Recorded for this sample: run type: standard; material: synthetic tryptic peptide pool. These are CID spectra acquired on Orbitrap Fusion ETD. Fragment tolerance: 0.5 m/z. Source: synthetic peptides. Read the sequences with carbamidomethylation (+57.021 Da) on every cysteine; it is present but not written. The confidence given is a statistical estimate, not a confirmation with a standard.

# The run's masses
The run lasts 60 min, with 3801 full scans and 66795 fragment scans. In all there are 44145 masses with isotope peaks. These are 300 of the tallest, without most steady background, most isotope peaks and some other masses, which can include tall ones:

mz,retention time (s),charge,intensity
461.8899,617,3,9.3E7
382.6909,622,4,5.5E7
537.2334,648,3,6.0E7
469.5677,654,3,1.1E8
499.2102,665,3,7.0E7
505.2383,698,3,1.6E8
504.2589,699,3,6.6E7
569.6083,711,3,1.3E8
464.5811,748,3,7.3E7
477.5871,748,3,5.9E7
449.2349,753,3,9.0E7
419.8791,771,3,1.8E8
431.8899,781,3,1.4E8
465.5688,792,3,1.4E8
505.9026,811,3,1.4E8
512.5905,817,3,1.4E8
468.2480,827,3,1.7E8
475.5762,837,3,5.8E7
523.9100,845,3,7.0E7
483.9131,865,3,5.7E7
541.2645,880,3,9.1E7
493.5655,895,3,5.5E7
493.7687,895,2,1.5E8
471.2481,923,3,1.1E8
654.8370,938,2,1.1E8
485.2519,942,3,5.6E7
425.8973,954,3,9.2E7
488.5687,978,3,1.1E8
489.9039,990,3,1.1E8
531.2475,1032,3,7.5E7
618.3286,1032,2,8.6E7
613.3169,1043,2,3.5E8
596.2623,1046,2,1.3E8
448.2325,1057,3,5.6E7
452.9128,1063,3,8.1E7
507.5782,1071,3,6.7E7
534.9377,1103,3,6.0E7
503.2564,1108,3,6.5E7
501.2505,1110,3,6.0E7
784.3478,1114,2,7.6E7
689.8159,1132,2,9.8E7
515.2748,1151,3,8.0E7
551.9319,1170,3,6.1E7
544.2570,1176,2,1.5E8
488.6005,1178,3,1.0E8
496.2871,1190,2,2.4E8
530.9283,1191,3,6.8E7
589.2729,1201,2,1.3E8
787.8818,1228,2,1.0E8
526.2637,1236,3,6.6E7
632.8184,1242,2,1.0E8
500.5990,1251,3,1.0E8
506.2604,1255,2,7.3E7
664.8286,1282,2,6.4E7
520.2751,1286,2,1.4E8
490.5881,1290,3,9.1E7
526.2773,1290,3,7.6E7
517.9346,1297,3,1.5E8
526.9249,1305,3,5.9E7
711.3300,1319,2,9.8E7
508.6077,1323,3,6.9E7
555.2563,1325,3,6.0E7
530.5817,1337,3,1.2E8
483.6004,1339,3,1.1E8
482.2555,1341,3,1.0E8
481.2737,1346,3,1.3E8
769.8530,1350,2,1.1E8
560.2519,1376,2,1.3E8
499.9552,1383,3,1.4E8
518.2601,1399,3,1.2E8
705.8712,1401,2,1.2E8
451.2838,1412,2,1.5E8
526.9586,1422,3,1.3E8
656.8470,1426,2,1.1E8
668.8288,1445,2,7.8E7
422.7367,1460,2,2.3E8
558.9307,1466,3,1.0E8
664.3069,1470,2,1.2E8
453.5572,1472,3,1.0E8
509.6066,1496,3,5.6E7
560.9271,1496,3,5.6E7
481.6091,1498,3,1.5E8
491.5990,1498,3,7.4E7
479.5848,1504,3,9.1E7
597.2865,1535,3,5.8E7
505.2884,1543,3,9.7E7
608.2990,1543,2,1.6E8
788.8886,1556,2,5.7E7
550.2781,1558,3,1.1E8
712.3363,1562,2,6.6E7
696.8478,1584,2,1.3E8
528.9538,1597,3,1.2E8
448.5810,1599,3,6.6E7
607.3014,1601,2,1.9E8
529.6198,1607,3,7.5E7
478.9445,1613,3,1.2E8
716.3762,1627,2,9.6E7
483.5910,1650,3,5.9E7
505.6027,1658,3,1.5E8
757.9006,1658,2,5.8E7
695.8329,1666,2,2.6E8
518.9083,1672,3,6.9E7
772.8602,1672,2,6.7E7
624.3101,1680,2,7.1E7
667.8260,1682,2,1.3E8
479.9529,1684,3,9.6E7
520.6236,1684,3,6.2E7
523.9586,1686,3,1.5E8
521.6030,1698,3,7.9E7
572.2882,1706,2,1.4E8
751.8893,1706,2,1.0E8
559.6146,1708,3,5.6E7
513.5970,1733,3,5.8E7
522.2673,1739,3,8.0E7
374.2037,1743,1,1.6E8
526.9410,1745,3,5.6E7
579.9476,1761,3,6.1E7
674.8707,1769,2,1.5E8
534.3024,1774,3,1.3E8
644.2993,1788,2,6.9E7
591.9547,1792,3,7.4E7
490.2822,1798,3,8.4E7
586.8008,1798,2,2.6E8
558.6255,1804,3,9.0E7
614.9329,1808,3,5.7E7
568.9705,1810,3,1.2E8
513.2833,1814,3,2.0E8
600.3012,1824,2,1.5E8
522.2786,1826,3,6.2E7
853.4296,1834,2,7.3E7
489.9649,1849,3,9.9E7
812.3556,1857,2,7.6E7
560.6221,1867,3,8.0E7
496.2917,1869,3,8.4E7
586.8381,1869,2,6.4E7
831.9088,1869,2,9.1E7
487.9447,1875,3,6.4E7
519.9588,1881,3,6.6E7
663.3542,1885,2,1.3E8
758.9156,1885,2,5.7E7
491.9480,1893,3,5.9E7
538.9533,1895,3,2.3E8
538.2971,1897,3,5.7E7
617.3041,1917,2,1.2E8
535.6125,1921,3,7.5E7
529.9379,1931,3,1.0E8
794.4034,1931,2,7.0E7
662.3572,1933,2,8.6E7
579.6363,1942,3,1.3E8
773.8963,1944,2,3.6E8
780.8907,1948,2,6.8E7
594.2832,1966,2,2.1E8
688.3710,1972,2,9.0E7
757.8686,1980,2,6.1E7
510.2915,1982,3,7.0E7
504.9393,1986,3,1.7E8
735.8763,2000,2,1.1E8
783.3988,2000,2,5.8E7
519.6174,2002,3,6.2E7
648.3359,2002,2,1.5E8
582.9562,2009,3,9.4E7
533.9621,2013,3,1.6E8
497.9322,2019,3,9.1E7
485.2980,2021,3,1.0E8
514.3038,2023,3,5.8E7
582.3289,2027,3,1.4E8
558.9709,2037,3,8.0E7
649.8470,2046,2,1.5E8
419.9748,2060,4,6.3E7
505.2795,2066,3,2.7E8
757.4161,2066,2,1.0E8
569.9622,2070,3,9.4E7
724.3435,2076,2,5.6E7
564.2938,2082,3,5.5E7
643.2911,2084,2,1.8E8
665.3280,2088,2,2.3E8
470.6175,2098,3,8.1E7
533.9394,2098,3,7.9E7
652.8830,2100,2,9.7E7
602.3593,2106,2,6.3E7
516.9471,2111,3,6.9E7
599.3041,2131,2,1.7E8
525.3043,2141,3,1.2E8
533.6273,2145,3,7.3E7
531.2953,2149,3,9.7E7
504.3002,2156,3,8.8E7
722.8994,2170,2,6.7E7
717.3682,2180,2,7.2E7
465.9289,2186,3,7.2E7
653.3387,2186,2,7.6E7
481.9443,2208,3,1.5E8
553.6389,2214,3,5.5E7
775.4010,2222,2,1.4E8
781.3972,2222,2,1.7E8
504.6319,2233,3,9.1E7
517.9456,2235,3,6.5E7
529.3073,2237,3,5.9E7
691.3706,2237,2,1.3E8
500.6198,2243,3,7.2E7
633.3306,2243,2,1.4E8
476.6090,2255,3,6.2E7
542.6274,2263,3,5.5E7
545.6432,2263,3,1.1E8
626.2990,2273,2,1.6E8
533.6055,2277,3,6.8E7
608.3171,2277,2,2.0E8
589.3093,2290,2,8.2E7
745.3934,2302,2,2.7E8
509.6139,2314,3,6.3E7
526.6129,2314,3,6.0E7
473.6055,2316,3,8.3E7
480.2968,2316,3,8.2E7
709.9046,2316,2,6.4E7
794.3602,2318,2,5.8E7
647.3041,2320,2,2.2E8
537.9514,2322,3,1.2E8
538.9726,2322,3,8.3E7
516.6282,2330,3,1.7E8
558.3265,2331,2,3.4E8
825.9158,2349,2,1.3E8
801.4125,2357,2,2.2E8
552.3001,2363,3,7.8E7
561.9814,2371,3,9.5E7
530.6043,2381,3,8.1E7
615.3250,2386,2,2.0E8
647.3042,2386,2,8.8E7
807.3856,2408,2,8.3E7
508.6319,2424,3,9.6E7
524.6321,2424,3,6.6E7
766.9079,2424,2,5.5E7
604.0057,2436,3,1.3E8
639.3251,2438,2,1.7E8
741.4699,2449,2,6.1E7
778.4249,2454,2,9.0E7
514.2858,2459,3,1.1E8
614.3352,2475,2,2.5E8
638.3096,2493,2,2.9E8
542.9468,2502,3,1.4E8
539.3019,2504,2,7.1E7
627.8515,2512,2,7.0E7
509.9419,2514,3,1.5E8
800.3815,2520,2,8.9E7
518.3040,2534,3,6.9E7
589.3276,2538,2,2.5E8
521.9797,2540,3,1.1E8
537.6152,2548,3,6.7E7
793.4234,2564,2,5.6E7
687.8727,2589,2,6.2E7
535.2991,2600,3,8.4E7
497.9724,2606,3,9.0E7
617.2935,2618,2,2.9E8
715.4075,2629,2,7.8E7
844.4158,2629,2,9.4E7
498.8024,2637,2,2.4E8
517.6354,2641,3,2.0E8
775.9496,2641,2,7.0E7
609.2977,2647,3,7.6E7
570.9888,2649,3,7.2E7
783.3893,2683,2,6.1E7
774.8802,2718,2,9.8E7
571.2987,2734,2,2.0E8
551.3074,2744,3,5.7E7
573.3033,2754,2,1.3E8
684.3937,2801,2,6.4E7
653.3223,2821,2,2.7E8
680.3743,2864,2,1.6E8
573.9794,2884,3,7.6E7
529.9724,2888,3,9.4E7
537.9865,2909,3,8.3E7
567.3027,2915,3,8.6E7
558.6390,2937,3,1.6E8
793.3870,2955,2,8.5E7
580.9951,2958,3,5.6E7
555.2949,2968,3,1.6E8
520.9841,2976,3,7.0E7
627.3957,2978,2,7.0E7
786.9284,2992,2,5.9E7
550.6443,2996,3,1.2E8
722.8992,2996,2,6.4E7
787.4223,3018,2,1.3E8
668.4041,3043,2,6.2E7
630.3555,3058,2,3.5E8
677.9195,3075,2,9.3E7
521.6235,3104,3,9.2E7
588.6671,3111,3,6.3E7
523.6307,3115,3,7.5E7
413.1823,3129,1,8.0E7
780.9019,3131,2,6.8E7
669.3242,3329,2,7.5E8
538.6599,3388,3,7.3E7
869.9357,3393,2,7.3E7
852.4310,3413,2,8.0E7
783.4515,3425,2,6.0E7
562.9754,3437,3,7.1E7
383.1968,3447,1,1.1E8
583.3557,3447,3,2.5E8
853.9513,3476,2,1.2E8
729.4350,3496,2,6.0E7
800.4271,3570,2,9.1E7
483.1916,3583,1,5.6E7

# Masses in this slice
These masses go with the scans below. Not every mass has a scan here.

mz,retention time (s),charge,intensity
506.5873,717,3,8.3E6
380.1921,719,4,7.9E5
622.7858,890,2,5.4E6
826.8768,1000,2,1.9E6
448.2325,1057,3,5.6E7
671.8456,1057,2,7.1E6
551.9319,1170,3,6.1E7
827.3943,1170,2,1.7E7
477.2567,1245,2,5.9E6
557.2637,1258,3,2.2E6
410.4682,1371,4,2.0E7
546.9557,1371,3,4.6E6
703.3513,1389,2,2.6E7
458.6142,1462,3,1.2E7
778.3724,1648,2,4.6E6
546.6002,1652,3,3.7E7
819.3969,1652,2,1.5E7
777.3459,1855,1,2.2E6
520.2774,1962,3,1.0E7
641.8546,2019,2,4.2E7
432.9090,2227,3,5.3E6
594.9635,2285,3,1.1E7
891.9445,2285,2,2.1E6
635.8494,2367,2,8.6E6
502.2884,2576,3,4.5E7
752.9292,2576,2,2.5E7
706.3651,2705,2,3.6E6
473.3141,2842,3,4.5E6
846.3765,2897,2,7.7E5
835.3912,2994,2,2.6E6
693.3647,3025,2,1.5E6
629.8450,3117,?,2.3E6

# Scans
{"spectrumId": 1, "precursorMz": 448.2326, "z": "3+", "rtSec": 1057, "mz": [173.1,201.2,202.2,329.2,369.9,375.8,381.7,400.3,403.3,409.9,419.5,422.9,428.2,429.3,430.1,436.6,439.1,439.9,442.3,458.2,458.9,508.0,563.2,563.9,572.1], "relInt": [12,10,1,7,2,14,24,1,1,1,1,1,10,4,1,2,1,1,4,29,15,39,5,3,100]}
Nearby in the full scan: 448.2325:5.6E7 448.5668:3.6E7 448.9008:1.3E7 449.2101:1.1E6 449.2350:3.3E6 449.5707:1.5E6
Rank 1: SLQVPRSGDGGGGR
P(correct): 90%
Fragment annotation:
y12^2+	572.1
y11^2+	508.0
y10^2+	458.2
y12^3+	381.7
b7-H2O^2+ or y12-H2O^3+	375.8
a2	173.1
b4	428.2
b2	201.2
b4 isotope	429.3
p-H2O^3+	442.3

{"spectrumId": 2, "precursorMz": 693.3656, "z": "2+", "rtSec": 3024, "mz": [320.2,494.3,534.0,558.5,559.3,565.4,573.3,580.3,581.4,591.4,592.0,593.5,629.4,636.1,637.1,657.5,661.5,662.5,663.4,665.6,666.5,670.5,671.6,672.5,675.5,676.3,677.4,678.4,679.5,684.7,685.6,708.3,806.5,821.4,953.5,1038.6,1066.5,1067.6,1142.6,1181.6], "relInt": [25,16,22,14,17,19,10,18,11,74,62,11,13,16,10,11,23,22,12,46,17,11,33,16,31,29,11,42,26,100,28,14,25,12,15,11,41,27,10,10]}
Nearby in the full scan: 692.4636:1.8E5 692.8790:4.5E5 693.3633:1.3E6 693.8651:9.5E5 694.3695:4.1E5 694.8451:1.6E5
Rank 1: DKHLALQFIDW
P(correct): 99%
Fragment annotation:
p-H2O^2+	684.7
b10^2+	591.4
b6	678.4
b9	1066.5
b9 isotope	1067.6
y2	320.2
b7	806.5
b9^2+	534.0
b5	565.4
y4	580.3
b4	494.3
y10^2+	636.1
b8	953.5
y5	708.3
y6	821.4
b10	1181.6
y9	1142.6

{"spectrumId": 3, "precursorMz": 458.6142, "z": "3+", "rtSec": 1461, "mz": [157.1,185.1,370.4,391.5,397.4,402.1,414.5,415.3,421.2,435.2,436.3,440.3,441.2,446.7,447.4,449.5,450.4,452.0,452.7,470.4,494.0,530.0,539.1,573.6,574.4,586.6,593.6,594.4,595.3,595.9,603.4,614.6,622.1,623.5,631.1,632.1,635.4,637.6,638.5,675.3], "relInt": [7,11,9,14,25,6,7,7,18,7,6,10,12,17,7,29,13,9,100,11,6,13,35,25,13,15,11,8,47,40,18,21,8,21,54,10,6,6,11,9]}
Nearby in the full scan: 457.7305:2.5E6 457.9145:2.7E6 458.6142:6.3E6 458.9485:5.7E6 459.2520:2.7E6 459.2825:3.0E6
Rank 1: IALHAELTHLKK
P(correct): 99%
Fragment annotation:
p-H2O^3+	452.7
y11^2+	631.1
y10^2+	595.3
y9^2+	539.1
y10^3+	397.4
b11^2+	614.6
y11^3+	421.2
b2	185.1
y8^2+	470.4
y6^2+	370.4
b4	435.2
a2	157.1
b9^2+	494.0
b6	635.4

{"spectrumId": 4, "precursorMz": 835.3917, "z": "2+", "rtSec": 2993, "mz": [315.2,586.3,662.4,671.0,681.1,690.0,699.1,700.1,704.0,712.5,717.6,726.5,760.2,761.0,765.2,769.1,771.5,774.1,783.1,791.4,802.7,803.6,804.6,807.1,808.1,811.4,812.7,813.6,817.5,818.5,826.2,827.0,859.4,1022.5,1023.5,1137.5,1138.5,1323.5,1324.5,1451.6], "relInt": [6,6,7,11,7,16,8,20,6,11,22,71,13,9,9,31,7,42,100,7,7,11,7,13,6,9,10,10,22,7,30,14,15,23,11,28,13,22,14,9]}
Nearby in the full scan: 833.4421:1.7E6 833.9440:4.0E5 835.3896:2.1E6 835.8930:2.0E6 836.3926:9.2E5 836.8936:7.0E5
Rank 1: WSVGRSWYDWQLS
P(correct): 99%
Fragment annotation:
b12^2+	783.1
b11^2+	726.5
b12-H2O^2+	774.1
p-H2O^2+	826.2
b9	1137.5
b8	1022.5
b10	1323.5
y11-H2O^2+	690.0
b7	859.4
b10 isotope	1324.5
b9 isotope	1138.5
b8 isotope	1023.5
y6	811.4
b11	1451.6
y11^2+	699.1
b10^2+	662.4
b5	586.3

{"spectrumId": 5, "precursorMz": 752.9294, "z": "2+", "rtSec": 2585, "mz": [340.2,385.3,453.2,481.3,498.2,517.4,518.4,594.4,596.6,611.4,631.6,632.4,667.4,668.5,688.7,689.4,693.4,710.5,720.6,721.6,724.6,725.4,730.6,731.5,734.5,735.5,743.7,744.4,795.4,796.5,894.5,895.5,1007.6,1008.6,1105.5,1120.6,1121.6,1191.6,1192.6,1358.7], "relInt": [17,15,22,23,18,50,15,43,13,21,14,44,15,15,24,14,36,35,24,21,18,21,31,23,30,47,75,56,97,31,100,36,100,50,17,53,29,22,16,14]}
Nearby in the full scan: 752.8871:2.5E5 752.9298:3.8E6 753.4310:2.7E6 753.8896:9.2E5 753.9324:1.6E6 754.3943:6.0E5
Rank 1: GANAALLVYDITRK
P(correct): 99%
Fragment annotation:
y7	894.5
y8	1007.6
y6	795.4
p-H2O^2+	743.7
y9	1120.6
y8 isotope	1008.6
y4	517.4
y5	632.4
b7-NH3	594.4
y7 isotope	895.5
b8	710.5
y6 isotope	796.5
y9 isotope	1121.6
b6-NH3	481.3
y10	1191.6
b7	611.4
y13^2+	724.6
b6	498.2
y10 isotope	1192.6
y4 isotope	518.4
b5	385.3
b13	1358.7
y10^2+	596.6

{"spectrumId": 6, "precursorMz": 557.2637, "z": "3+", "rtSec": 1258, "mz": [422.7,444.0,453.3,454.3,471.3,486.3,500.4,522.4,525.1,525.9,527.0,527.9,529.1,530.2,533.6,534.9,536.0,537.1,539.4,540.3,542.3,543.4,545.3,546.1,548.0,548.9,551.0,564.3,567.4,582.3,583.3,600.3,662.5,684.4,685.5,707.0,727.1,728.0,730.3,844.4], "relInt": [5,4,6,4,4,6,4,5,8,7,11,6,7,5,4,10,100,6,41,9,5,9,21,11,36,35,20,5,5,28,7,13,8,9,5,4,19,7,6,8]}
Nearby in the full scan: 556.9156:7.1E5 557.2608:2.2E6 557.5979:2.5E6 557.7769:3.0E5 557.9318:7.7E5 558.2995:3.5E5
Rank 1: EKNVEPENM[+31.9898]SGYIK
P(correct): 40%
Lower-ranked matches: anything else (60%)
Fragment annotation:
y9^2+	536.0
b5-H2O	582.3
b5 or y10^2+	600.3
b9-H2O^2+	543.4
y7	844.4
y6	730.3
y7^2+	422.7
y5	567.4
b4	471.3
y12^2+	707.0

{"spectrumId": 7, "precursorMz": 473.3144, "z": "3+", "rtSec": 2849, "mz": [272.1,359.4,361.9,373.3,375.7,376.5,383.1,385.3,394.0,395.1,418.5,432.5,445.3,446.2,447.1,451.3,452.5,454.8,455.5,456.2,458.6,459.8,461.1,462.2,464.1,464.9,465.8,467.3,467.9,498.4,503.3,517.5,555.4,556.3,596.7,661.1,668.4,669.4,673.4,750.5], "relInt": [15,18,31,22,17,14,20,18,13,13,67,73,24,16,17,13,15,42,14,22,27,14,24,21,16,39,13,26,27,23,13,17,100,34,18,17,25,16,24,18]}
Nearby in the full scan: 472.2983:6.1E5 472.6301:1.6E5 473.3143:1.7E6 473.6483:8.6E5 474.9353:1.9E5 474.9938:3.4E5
Rank 1: PQAKIIVLGLLPR
P(correct): 99%
Fragment annotation:
y5	555.4
b8^2+	432.5
y5 isotope	556.3
y6	668.4
b9^2+	461.1
y4	498.4
y3	385.3
b7	750.5
b10^2+	517.5
y12^2+	661.1
y2	272.1

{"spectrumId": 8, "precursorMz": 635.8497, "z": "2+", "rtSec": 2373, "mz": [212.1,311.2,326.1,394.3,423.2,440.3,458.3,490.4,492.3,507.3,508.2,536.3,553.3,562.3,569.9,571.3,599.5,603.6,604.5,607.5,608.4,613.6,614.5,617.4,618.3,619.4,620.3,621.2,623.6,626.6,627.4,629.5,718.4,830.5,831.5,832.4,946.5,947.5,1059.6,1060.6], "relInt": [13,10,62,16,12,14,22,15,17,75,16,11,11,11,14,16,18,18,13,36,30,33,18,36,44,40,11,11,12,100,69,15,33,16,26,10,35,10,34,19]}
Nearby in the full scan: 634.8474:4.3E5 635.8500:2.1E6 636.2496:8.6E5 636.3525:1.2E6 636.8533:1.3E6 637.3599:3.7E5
Rank 1: PNLDLVETEIK
P(correct): 99%
Fragment annotation:
p-H2O^2+	626.6
y5	619.4
y8	946.5
y9	1059.6
y6	718.4
y7	831.5
y9 isotope	1060.6
y4	490.4
b4	440.3
b2	212.1
b4-NH3	423.2
b5	553.3
y5 isotope	620.3
b5-NH3	536.3
y7 isotope	832.4
y8 isotope	947.5

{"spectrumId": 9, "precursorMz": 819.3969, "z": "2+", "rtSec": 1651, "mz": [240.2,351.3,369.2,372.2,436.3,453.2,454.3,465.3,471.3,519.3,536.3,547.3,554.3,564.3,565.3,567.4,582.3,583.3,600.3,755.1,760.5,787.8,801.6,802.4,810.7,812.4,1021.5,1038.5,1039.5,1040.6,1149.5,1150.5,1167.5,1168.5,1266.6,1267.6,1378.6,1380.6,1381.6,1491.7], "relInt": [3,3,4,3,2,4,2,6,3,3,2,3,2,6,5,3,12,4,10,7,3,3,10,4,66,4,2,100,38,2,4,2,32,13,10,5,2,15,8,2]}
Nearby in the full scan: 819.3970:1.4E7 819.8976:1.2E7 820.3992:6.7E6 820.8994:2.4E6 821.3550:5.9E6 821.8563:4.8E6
Rank 1: EKNVEPENMSGYIK
P(correct): 99%
Fragment annotation:
y9	1038.5
p-H2O^2+	810.7
y9 isotope	1039.5
y10	1167.5
y12	1380.6
y10 isotope	1168.5
b5-H2O	582.3
b5	600.3
y11	1266.6
y12 isotope	1381.6
y13^2+	755.1
y11 isotope	1267.6
b4-H2O	453.2
y10-H2O	1149.5
y7	812.4
b2-H2O	240.2
b4	471.3
y5	567.4
b3	372.2
b9^2+	536.3
b13	1491.7
y9-NH3	1021.5
b12	1378.6

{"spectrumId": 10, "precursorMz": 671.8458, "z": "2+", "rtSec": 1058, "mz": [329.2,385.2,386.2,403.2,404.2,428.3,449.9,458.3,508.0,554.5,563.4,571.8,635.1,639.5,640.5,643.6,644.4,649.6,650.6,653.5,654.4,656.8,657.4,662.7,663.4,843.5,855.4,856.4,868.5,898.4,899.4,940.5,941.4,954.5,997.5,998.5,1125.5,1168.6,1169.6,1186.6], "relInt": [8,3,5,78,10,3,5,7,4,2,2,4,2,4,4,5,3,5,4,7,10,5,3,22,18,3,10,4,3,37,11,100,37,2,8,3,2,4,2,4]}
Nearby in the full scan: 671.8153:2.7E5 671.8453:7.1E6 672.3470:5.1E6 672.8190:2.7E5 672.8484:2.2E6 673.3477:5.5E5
Same neutral mass as scan 1, in a different charge state and at about the same time. The peaks in common include that scan's b4, y10^2+, y11^2+ and y12^2+.
Rank 1: SLQVPRSGDGGGGR
P(correct): 99%
Fragment annotation:
b9	940.5
y5	403.2
b9 isotope	941.4
y10-NH3	898.4
p-H2O^2+	662.7
y10-NH3 isotope	899.4
y5 isotope	404.2
b3	329.2
a6	653.5
y10^2+	458.3
y5-NH3	386.2
y11^2+	508.0
b13	1168.6
y12^2+	571.8
b4	428.3
y5-H2O	385.2
b13 isotope	1169.6
y12-NH3	1125.5

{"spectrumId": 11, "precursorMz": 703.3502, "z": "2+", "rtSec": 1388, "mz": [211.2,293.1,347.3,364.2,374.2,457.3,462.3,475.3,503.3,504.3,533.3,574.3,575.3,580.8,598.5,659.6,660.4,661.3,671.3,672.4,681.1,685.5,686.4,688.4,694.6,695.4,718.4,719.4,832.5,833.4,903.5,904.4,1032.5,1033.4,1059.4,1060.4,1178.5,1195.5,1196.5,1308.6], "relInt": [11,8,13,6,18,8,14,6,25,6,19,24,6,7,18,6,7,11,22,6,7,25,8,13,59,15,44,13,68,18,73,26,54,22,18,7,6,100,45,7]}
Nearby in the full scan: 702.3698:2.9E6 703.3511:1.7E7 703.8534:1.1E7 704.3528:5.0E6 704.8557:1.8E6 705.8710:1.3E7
Rank 1: PLYEANGQADTVK
P(correct): 99%
Fragment annotation:
y11	1195.5
y9	903.5
y8	832.5
p-H2O^2+	694.6
y10	1032.5
y11 isotope	1196.5
y7	718.4
y9 isotope	904.4
b4	503.3
b5	574.3
y10 isotope	1033.4
b6-NH3	671.3
y5	533.3
b10	1059.4
b3	374.2
y8 isotope	833.4
y11^2+	598.5
y4	462.3
y3	347.3
b6	688.4
y7 isotope	719.4
y6	661.3
b2	211.2
y12	1308.6
a6	660.4
b10 isotope	1060.4
y11-NH3	1178.5
b6-NH3 isotope	672.4
a4	475.3
b5 isotope	575.3
b4 isotope	504.3

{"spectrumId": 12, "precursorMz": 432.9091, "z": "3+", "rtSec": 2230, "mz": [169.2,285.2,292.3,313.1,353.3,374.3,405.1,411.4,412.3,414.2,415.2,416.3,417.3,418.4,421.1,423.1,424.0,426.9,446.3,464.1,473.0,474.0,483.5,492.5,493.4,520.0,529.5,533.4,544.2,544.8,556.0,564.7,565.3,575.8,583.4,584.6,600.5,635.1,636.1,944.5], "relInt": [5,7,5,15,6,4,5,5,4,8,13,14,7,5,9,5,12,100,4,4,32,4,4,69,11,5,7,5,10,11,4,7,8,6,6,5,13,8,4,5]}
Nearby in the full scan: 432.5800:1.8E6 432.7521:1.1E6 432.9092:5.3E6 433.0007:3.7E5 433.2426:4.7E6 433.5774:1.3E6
Rank 1: PAALPTYHLWK
P(correct): 99%
Fragment annotation:
y7^2+	473.0
y6-H2O^2+	415.2
y10^2+	600.5
y6^2+	424.0
y8^2+	529.5
b10^2+	575.8
b4	353.3
y4	583.4
y7	944.5
b2	169.2
b6-H2O	533.4
y4^2+	292.3
y3	446.3

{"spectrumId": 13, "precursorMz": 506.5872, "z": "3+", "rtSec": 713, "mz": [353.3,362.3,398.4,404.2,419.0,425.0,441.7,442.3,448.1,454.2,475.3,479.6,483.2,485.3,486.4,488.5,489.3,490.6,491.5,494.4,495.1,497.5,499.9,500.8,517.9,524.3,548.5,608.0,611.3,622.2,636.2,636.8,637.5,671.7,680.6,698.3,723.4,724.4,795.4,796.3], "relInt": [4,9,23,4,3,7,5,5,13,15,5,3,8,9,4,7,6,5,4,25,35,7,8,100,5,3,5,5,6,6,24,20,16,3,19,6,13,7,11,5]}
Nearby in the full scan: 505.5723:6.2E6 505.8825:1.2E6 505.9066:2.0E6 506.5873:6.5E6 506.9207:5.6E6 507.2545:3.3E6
Rank 1: ASSPRHSPSSSYVR
P(correct): 99%
Fragment annotation:
p-H2O^3+	500.8
b6	636.2
y7^2+	398.4
y11^2+	636.8
y12^2+	680.6
b9^2+ or y12^3+	454.2
b7	723.4
y7	795.4
b7^2+	362.3
b7 isotope	724.4
y5	611.3
y6	698.3
y8^2+	441.7
y7 isotope	796.3
y4	524.3

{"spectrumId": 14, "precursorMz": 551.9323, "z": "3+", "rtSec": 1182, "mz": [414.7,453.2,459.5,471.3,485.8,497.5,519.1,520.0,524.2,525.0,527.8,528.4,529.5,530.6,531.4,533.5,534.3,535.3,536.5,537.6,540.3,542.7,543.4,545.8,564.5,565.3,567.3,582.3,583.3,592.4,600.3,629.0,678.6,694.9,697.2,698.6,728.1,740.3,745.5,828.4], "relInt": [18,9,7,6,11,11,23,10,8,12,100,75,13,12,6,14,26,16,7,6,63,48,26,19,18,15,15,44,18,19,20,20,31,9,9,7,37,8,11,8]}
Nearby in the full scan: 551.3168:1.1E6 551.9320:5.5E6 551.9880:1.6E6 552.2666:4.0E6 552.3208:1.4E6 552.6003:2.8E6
Against scan 9, the neutral mass is about 16.00 Da heavier. Shared peaks include scan 9's b4, b5 and y5. Shifted by that mass: scan 9's y7 to 828.4.
Rank 1: EKNVEPENM[+15.9949]SGYIK
P(correct): 90%
Fragment annotation:
y9^2+	527.8
b5-H2O	582.3
b5	600.3
y10^2+	592.4
b5-H2O isotope	583.3
y7^2+	414.7
y5	567.3
b13-H2O^2+	745.5
b4-H2O	453.2
y7	828.4
b4	471.3

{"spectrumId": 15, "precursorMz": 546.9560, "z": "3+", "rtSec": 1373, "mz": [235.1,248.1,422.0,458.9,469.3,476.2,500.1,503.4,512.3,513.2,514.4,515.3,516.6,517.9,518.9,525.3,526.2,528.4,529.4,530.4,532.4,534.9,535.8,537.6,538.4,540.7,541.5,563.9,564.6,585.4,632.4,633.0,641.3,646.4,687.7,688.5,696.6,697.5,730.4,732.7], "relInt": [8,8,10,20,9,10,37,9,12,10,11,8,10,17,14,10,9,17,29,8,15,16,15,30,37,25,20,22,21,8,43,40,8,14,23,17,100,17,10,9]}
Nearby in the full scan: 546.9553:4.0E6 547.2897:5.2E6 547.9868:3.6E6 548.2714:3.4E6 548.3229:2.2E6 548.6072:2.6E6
Rank 1: SCQHQGVRTPSLLR
P(correct): 99%
Fragment annotation:
y12^2+	696.6
y11^2+	632.4
y9^2+	500.1
y10^2+	563.9
y7^2+ or y11^3+	422.0
b2	248.1
y5	585.4
b5	641.3

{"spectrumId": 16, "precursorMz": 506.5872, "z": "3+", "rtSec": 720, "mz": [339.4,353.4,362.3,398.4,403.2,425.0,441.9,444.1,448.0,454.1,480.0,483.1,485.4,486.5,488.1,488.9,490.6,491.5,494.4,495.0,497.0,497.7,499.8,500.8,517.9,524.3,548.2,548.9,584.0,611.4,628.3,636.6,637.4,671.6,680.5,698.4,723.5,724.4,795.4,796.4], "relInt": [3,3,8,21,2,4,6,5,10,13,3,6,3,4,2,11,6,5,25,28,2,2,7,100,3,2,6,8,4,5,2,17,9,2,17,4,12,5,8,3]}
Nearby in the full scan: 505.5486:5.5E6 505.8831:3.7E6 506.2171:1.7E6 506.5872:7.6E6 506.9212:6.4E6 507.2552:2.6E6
The same precursor as scan 13 and at about the same time. The peaks in common include that scan's b7^2+, y4, y5, y6, y7, y7^2+, y8^2+ and y12^2+.
Rank 1: ASSPRHSPSSSYVR
P(correct): 90%
Fragment annotation:
p-H2O^3+	500.8
y7^2+	398.4
b6 or y11^2+	636.6
y12^2+	680.5
y12^3+ or b9^2+	454.1
b7	723.5
b10-H2O^2+	488.9
y7	795.4
b7^2+	362.3
y8^2+	441.9
y5	611.4
b7 isotope	724.4
y6	698.4
y7 isotope	796.4
y4	524.3

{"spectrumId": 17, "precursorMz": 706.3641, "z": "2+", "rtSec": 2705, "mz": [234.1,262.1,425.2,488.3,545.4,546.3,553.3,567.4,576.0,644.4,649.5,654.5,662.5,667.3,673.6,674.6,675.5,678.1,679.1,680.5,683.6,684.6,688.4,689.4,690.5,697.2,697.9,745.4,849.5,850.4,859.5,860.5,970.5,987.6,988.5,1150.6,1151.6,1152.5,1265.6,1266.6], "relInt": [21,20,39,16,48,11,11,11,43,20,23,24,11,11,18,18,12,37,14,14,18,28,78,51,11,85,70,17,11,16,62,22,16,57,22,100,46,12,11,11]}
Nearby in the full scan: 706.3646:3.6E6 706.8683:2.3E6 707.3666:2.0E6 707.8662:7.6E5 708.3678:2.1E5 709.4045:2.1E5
Rank 1: NFYQNTVGDLLK
P(correct): 99%
Fragment annotation:
y10	1150.6
p-H2O^2+	697.2
y8	859.5
y9	987.6
y5	545.4
y10 isotope	1151.6
y10^2+	576.0
b3	425.2
y11^2+	649.5
y9 isotope	988.5
y8 isotope	860.5
a2	234.1
y6	644.4
b2	262.1
y7	745.4
y4	488.3
b7-NH3	850.4
y9-NH3	970.5
b5	667.3
b4	553.3
b7-H2O	849.5
y5 isotope	546.3
b11	1265.6
b11 isotope	1266.6

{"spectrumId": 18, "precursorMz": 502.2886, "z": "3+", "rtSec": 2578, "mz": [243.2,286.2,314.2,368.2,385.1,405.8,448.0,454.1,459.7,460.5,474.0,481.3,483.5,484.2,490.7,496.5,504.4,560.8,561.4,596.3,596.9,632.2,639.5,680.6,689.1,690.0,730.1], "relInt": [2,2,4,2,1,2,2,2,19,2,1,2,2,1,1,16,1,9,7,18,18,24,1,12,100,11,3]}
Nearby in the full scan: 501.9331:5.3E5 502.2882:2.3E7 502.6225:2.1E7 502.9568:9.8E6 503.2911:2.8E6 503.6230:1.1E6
Rank 1: GANAALLVYDITRK
P(correct): 99%
Fragment annotation:
y12^2+	689.1
y11^2+ or y5	632.2
y12^3+	459.7
y10^2+	596.3
p-H2O^3+	496.5
y9^2+	560.8
b4	314.2
y7^2+	448.0
y13^3+	483.5

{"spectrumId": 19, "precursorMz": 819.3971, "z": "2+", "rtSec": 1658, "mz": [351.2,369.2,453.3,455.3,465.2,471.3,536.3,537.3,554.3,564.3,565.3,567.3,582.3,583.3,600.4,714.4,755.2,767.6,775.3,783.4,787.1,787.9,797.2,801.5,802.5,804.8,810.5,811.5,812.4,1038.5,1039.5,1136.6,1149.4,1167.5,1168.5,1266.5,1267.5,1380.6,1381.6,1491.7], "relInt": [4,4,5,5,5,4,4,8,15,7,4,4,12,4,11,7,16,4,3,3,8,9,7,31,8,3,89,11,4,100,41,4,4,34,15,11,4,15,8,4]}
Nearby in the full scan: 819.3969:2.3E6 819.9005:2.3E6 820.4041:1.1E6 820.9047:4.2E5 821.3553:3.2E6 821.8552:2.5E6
The same precursor as scan 9 and at about the same time. The peaks in common include that scan's b5, b9^2+, y5, y9, y10, y11, y12 and y13^2+.
Rank 1: EKNVEPENMSGYIK
P(correct): 99%
Fragment annotation:
y9	1038.5
p-H2O^2+	810.5
y9 isotope	1039.5
y10	1167.5
y13^2+	755.2
y10 isotope	1168.5
y12	1380.6
b5-H2O	582.3
y11	1266.5
b5	600.4
y12 isotope	1381.6
b4-H2O	453.3
y11 isotope	1267.5
y5	567.3
b9^2+	536.3
y10-H2O	1149.4

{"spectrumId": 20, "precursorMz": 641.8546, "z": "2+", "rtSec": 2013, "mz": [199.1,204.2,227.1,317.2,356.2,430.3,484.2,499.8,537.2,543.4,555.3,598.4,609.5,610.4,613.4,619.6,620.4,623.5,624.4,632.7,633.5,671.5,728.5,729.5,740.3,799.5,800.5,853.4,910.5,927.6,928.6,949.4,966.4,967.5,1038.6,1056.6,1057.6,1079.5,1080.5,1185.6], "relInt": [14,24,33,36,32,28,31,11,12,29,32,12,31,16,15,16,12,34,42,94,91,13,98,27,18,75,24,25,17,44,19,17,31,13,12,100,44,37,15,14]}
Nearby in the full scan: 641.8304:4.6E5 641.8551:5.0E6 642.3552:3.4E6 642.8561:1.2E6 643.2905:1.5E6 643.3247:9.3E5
Rank 1: PEEQAGQLLLGK
P(correct): 99%
Fragment annotation:
y10	1056.6
y7	728.5
p-H2O^2+	632.7
y8	799.5
y9	927.6
y10 isotope	1057.6
b10	1079.5
y3	317.2
b2	227.1
b3	356.2
b5	555.3
b4	484.2
b9	966.4
y5	543.4
y4	430.3
y7 isotope	729.5
b8	853.4
y8 isotope	800.5
y2	204.2
y9 isotope	928.6
b7	740.3
b9-NH3	949.4
y9-NH3	910.5
b10 isotope	1080.5
a2	199.1
y11	1185.6
b9 isotope	967.5
y6	671.5
y10-H2O	1038.6
b5-H2O	537.2

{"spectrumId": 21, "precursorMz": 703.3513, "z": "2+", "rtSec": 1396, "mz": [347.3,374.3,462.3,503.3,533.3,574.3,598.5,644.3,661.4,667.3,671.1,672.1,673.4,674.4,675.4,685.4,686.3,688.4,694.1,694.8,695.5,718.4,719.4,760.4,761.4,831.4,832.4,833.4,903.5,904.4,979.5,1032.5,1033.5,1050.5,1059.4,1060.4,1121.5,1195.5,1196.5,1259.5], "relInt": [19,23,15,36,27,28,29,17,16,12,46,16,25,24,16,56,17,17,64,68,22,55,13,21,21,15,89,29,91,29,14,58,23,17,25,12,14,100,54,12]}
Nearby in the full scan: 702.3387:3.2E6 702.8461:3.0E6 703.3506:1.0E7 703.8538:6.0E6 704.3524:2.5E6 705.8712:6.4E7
Same precursor as scan 11 and at about the same time. The peaks in common include scan 11's y5, y6, y7, y8, y9, y10, y11 and y11^2+.
Rank 1: PLYEANGQADTVK
P(correct): 99%
Fragment annotation:
y11	1195.5
y9	903.5
y8	832.4
p-H2O^2+	694.8
y10	1032.5
y7	718.4
y11 isotope	1196.5
b4	503.3
y8 isotope	833.4
y11^2+	598.5
y9 isotope	904.4
b5	574.3
y5	533.3
b10	1059.4
b3	374.3
y10 isotope	1033.5
y3	347.3
b6	688.4
y6-NH3	644.3
y6	661.4
y4	462.3
y7 isotope	719.4
b10 isotope	1060.4
b12	1259.5

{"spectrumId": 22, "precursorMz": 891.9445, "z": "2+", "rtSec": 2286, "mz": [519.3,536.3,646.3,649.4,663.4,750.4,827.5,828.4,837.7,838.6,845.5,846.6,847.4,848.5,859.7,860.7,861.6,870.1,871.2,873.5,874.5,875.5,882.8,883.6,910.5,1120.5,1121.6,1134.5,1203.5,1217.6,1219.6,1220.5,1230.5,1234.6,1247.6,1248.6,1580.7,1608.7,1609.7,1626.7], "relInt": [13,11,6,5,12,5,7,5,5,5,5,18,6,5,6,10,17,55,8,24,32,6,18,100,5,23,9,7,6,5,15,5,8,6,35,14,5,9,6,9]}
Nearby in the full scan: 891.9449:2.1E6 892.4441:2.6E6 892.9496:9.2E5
Rank 1: RMFNNPICTLPTYR
P(correct): 99%
Fragment annotation:
b10	1247.6
b7	873.5
y9	1120.5
p-H2O^2+	882.8
a10	1219.6
b10 isotope	1248.6
y4-NH3	519.3
b5	663.4
y4	536.3
y9 isotope	1121.6
b13	1608.7
y13	1626.7
b10-NH3	1230.5
b9	1134.5
b5-NH3	646.3
y10	1234.6
y5	649.4
y7	910.5
a7	845.5
y10-NH3	1217.6
a13	1580.7
y6	750.4

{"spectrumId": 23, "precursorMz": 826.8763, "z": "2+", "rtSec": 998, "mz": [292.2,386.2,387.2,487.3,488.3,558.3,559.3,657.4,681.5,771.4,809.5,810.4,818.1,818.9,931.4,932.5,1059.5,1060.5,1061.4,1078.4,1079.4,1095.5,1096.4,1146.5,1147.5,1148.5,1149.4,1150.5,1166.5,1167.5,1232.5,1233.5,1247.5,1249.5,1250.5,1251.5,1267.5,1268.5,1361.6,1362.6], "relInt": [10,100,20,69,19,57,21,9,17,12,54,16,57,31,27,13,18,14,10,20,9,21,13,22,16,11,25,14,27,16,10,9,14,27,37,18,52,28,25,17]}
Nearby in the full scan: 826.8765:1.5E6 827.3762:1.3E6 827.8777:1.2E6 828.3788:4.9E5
Rank 1: YQNTSQCNVATPNR
P(correct): 99%
Fragment annotation:
y3	386.2
y4	487.3
p-H2O^2+	818.1
y5	558.3
b11	1267.5
b11-NH3	1250.5
b11 isotope	1268.5
b11-H2O	1249.5
y8	931.4
b10	1166.5
y12	1361.6
b10-NH3	1149.4
y10	1146.5
b9	1095.5
y5 isotope	559.3
b9-NH3	1078.4
y3 isotope	387.2
y4 isotope	488.3
b11-NH3 isotope	1251.5
y9	1059.5
y12^2+	681.5
y12 isotope	1362.6
b10 isotope	1167.5
y10 isotope	1147.5
y11	1247.5
b10-NH3 isotope	1150.5
y9 isotope	1060.5
b9 isotope	1096.4
y8 isotope	932.5
y7	771.4
b2	292.2
y6	657.4
b9-NH3 isotope	1079.4

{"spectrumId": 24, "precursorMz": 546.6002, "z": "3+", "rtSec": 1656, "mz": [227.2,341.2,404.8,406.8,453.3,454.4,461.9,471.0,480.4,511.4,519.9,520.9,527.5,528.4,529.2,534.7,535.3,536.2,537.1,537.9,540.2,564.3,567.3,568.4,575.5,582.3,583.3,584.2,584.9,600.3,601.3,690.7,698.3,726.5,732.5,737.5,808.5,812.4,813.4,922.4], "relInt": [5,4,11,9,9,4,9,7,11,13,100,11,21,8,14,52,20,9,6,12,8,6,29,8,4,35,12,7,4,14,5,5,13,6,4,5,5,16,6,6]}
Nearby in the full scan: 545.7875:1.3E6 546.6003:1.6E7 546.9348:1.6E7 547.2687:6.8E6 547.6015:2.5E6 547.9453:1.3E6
The same neutral mass as scan 9, at another charge and at about the same time. Shared peaks include scan 9's b5, y5 and y7.
Rank 1: EKNVEPENMSGYIK
P(correct): 99%
Fragment annotation:
y9^2+	519.9
b5-H2O	582.3
y5	567.3
y7	812.4
b5	600.3
y6	698.3
b7-H2O^2+	404.8
y4	480.4
b8-H2O^2+	461.9
y7^2+	406.8
b4-H2O	453.3
y5 isotope	568.4
y7 isotope	813.4
b8-H2O	922.4
b5 isotope	601.3
b7-H2O	808.5

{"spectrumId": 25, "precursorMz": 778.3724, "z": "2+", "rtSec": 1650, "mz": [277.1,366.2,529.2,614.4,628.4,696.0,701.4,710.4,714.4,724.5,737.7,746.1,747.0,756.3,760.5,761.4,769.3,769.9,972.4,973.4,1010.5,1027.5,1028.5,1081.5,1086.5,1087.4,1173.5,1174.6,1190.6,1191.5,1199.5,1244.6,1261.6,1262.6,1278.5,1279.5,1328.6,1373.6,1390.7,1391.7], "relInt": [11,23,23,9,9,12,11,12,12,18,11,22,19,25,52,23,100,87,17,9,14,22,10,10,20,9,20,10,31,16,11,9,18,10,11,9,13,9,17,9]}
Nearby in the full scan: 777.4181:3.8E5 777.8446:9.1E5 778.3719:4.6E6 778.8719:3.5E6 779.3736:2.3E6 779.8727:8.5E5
Rank 1: QVELNSEKVYAEM[+15.9949]
P(correct): 99%
Fragment annotation:
p-H2O^2+	769.3
b10	1190.6
y6	756.3
y4	529.2
y3	366.2
b9	1027.5
b10-NH3	1173.5
y9	1086.5
b11	1261.6
y8	972.4
b12	1390.7
b10 isotope	1191.5
b9-NH3	1010.5
y11	1328.6
b12^2+	696.0
y12^2+	714.4
y2-H2O	277.1
y10	1199.5
b11 isotope	1262.6
b9 isotope	1028.5
b10-NH3 isotope	1174.6
b12-NH3	1373.6
y9 isotope	1087.4
b12 isotope	1391.7
y8 isotope	973.4
y5	628.4
b11-NH3	1244.6

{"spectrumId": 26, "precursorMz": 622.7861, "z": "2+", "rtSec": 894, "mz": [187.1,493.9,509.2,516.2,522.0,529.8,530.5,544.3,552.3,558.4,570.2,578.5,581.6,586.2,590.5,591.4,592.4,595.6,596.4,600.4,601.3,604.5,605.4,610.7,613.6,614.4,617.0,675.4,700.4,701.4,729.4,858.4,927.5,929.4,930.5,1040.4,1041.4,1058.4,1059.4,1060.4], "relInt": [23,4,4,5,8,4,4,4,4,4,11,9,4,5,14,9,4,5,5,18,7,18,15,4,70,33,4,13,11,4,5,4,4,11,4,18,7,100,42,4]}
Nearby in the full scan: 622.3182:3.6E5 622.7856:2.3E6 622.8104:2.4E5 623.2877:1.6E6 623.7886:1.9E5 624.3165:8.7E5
Rank 1: EAEKAAEEAEPA
P(correct): 99%
Fragment annotation:
b10	1058.4
p-H2O^2+	613.6
b10 isotope	1059.4
y2	187.1
b6	600.4
b10-H2O	1040.4
b9	929.4
b11^2+	578.5
b6 isotope	601.3
b7	729.4
y5	516.2
b9 isotope	930.5
b8	858.4
y11^2+	558.4
b10^2+	529.8

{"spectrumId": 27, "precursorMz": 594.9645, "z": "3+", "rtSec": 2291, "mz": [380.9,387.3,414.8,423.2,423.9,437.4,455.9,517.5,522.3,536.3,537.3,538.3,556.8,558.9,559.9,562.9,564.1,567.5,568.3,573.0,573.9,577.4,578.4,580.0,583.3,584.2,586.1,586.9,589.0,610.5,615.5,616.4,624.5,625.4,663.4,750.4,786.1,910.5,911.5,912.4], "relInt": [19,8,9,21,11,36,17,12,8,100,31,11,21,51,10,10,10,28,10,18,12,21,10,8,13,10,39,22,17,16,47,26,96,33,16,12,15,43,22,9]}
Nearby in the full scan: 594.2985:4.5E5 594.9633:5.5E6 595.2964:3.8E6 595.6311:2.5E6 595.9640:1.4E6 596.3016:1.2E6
Same neutral mass as scan 22, in a different charge state and at about the same time. Shared peaks include that scan's b5, y4, y6 and y7.
Rank 1: RMFNNPICTLPTYR
P(correct): 90%
Fragment annotation:
y4	536.3
b10^2+	624.5
b9-H2O^2+	558.9
b10-H2O^2+	615.5
y7	910.5
b7^2+	437.4
y4 isotope	537.3
y7 isotope	911.5
b6^2+	380.9
y7^2+	455.9
p-H2O^3+	589.0
b5	663.4
b8^2+	517.5
y6	750.4

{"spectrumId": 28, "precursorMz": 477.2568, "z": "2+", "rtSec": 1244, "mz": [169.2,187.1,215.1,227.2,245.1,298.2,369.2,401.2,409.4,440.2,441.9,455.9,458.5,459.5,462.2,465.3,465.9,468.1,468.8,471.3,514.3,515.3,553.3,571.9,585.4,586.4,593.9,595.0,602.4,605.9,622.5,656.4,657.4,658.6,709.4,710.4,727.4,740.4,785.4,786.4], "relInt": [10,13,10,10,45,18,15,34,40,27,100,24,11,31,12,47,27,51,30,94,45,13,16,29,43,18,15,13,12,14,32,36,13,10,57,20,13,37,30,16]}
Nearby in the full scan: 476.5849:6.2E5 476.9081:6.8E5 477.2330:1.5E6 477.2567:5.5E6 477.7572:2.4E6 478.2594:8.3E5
Rank 1: APEAALRPE
P(correct): 99%
Fragment annotation:
y8^2+	441.9
b7	709.4
p-H2O^2+	468.1
y2	245.1
y4	514.3
y5	585.4
y6	656.4
y3	401.2
y7	785.4
b5	440.2
b7 isotope	710.4
y5 isotope	586.4
b3	298.2
b6	553.3
y7 isotope	786.4
b4	369.2
y4 isotope	515.3
y6 isotope	657.4
b2	169.2
y2-H2O	227.2

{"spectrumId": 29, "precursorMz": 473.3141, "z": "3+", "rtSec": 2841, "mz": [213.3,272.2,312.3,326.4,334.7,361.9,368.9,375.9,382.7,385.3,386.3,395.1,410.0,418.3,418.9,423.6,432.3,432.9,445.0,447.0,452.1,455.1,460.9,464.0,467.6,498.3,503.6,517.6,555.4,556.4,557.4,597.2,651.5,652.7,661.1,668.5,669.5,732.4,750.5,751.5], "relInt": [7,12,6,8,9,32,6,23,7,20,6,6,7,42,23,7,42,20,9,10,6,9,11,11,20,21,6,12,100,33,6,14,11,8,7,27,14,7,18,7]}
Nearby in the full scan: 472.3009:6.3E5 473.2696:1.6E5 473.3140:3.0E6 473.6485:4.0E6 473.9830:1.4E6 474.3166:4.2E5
Same precursor as scan 7 and at about the same time. Shared peaks include that scan's b9^2+, b10^2+, y2, y3, y4, y5, y6 and y12^2+.
Rank 1: PQAKIIVLGLLPR
P(correct): 99%
Fragment annotation:
y5	555.4
b8^2+	432.3
y5 isotope	556.4
y6	668.5
b7^2+	375.9
y4	498.3
p-H2O^3+	467.6
y3	385.3
b7	750.5
y6 isotope	669.5
y11^2+	597.2
y2	272.2
b10^2+	517.6
b6	651.5
b9^2+	460.9
y6^2+	334.7
b6^2+	326.4
b7-H2O	732.4
b7 isotope	751.5
b4^2+	213.3
y12^2+	661.1
y3 isotope	386.3

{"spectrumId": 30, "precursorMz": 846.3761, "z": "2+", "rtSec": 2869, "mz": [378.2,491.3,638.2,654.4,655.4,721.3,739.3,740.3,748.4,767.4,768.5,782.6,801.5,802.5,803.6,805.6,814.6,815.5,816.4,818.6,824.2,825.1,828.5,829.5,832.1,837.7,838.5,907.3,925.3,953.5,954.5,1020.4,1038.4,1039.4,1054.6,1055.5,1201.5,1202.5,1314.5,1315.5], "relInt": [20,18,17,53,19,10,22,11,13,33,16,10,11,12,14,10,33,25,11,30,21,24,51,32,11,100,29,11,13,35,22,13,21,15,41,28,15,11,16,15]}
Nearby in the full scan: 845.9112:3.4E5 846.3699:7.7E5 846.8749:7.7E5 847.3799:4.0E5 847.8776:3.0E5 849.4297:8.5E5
Rank 1: DEDDYTWLYIGSSK
P(correct): 90%
Fragment annotation:
p-H2O^2+	837.7
y6	654.4
y9	1054.6
y8	953.5
y7	767.4
y9 isotope	1055.5
y8 isotope	954.5
b6	739.3
b8	1038.4
y4	378.2
y6 isotope	655.4
y5	491.3
b5	638.2
y7 isotope	768.5
b10	1314.5
b9	1201.5
b10 isotope	1315.5
b8 isotope	1039.4
b8-H2O	1020.4
b7	925.3
b7-H2O	907.3
b6 isotope	740.3
b9 isotope	1202.5
b6-H2O	721.3

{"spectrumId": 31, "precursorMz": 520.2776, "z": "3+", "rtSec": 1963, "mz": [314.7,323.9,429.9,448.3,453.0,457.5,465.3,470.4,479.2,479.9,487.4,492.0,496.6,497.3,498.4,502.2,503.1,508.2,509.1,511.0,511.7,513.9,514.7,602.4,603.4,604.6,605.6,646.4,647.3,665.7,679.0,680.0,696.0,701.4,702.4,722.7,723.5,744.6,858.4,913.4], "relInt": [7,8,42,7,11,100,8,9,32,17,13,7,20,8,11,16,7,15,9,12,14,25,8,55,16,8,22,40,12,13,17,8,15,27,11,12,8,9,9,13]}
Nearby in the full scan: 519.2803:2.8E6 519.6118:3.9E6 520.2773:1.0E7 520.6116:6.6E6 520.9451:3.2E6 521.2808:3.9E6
Rank 1: SLDWQIDVDLLNK
P(correct): 85%
Lower-ranked matches: anything else (15%)
Fragment annotation:
y5	602.4
b7^2+	429.9
b8^2+	479.2
y6	701.4
y5 isotope	603.4
b4	502.2
y4	487.4
y6 isotope	702.4
b8-H2O^2+ or y4-NH3	470.4
b7	858.4
y8^2+	465.3
b4 isotope	503.1

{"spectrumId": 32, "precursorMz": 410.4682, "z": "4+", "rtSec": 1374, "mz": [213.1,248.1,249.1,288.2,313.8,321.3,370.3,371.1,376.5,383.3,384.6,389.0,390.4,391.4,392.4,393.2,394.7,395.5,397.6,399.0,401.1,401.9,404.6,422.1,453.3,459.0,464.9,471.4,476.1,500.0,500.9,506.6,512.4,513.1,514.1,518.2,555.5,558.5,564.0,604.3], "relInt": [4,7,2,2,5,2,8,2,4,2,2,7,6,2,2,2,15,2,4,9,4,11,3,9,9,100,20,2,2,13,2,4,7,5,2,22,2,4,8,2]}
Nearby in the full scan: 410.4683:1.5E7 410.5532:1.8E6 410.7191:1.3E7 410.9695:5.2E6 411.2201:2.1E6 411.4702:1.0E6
The same neutral mass as scan 15, at another charge and at about the same time. Recurring here: that scan's b2, y9^2+ and y10^2+.
Rank 1: SCQHQGVRTPSLLR
P(correct): 99%
Fragment annotation:
y12-H2O^3+ or y12-NH3^3+	459.0
y13^3+	518.2
y12^3+	464.9
y9^2+	500.0
b7^2+	399.0
y7^2+ or y11^3+	422.1
y10^2+	564.0
b2	248.1
b4	513.1
y3	401.1
b4 isotope	514.1

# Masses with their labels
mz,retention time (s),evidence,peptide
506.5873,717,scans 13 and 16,ASSPRHSPSSSYVR
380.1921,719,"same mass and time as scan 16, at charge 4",ASSPRHSPSSSYVR
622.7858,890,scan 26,EAEKAAEEAEPA
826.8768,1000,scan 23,YQNTSQCNVATPNR
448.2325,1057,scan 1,SLQVPRSGDGGGGR
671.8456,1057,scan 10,SLQVPRSGDGGGGR
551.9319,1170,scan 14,EKNVEPENM[+15.9949]SGYIK
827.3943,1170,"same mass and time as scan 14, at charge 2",EKNVEPENM[+15.9949]SGYIK
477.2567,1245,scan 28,APEAALRPE
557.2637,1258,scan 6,EKNVEPENM[+31.9898]SGYIK (only a guess)
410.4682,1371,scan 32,SCQHQGVRTPSLLR
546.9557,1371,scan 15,SCQHQGVRTPSLLR
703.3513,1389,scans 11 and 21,PLYEANGQADTVK
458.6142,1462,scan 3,IALHAELTHLKK
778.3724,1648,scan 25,QVELNSEKVYAEM[+15.9949]
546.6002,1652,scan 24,EKNVEPENMSGYIK
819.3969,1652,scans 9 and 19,EKNVEPENMSGYIK
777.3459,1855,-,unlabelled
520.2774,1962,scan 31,SLDWQIDVDLLNK
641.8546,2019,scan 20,PEEQAGQLLLGK
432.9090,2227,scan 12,PAALPTYHLWK
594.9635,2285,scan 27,RMFNNPICTLPTYR
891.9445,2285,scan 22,RMFNNPICTLPTYR
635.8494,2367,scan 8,PNLDLVETEIK
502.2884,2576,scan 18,GANAALLVYDITRK
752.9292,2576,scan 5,GANAALLVYDITRK
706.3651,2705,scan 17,NFYQNTVGDLLK
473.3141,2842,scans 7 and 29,PQAKIIVLGLLPR
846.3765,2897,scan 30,DEDDYTWLYIGSSK
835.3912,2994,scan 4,WSVGRSWYDWQLS
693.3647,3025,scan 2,DKHLALQFIDW
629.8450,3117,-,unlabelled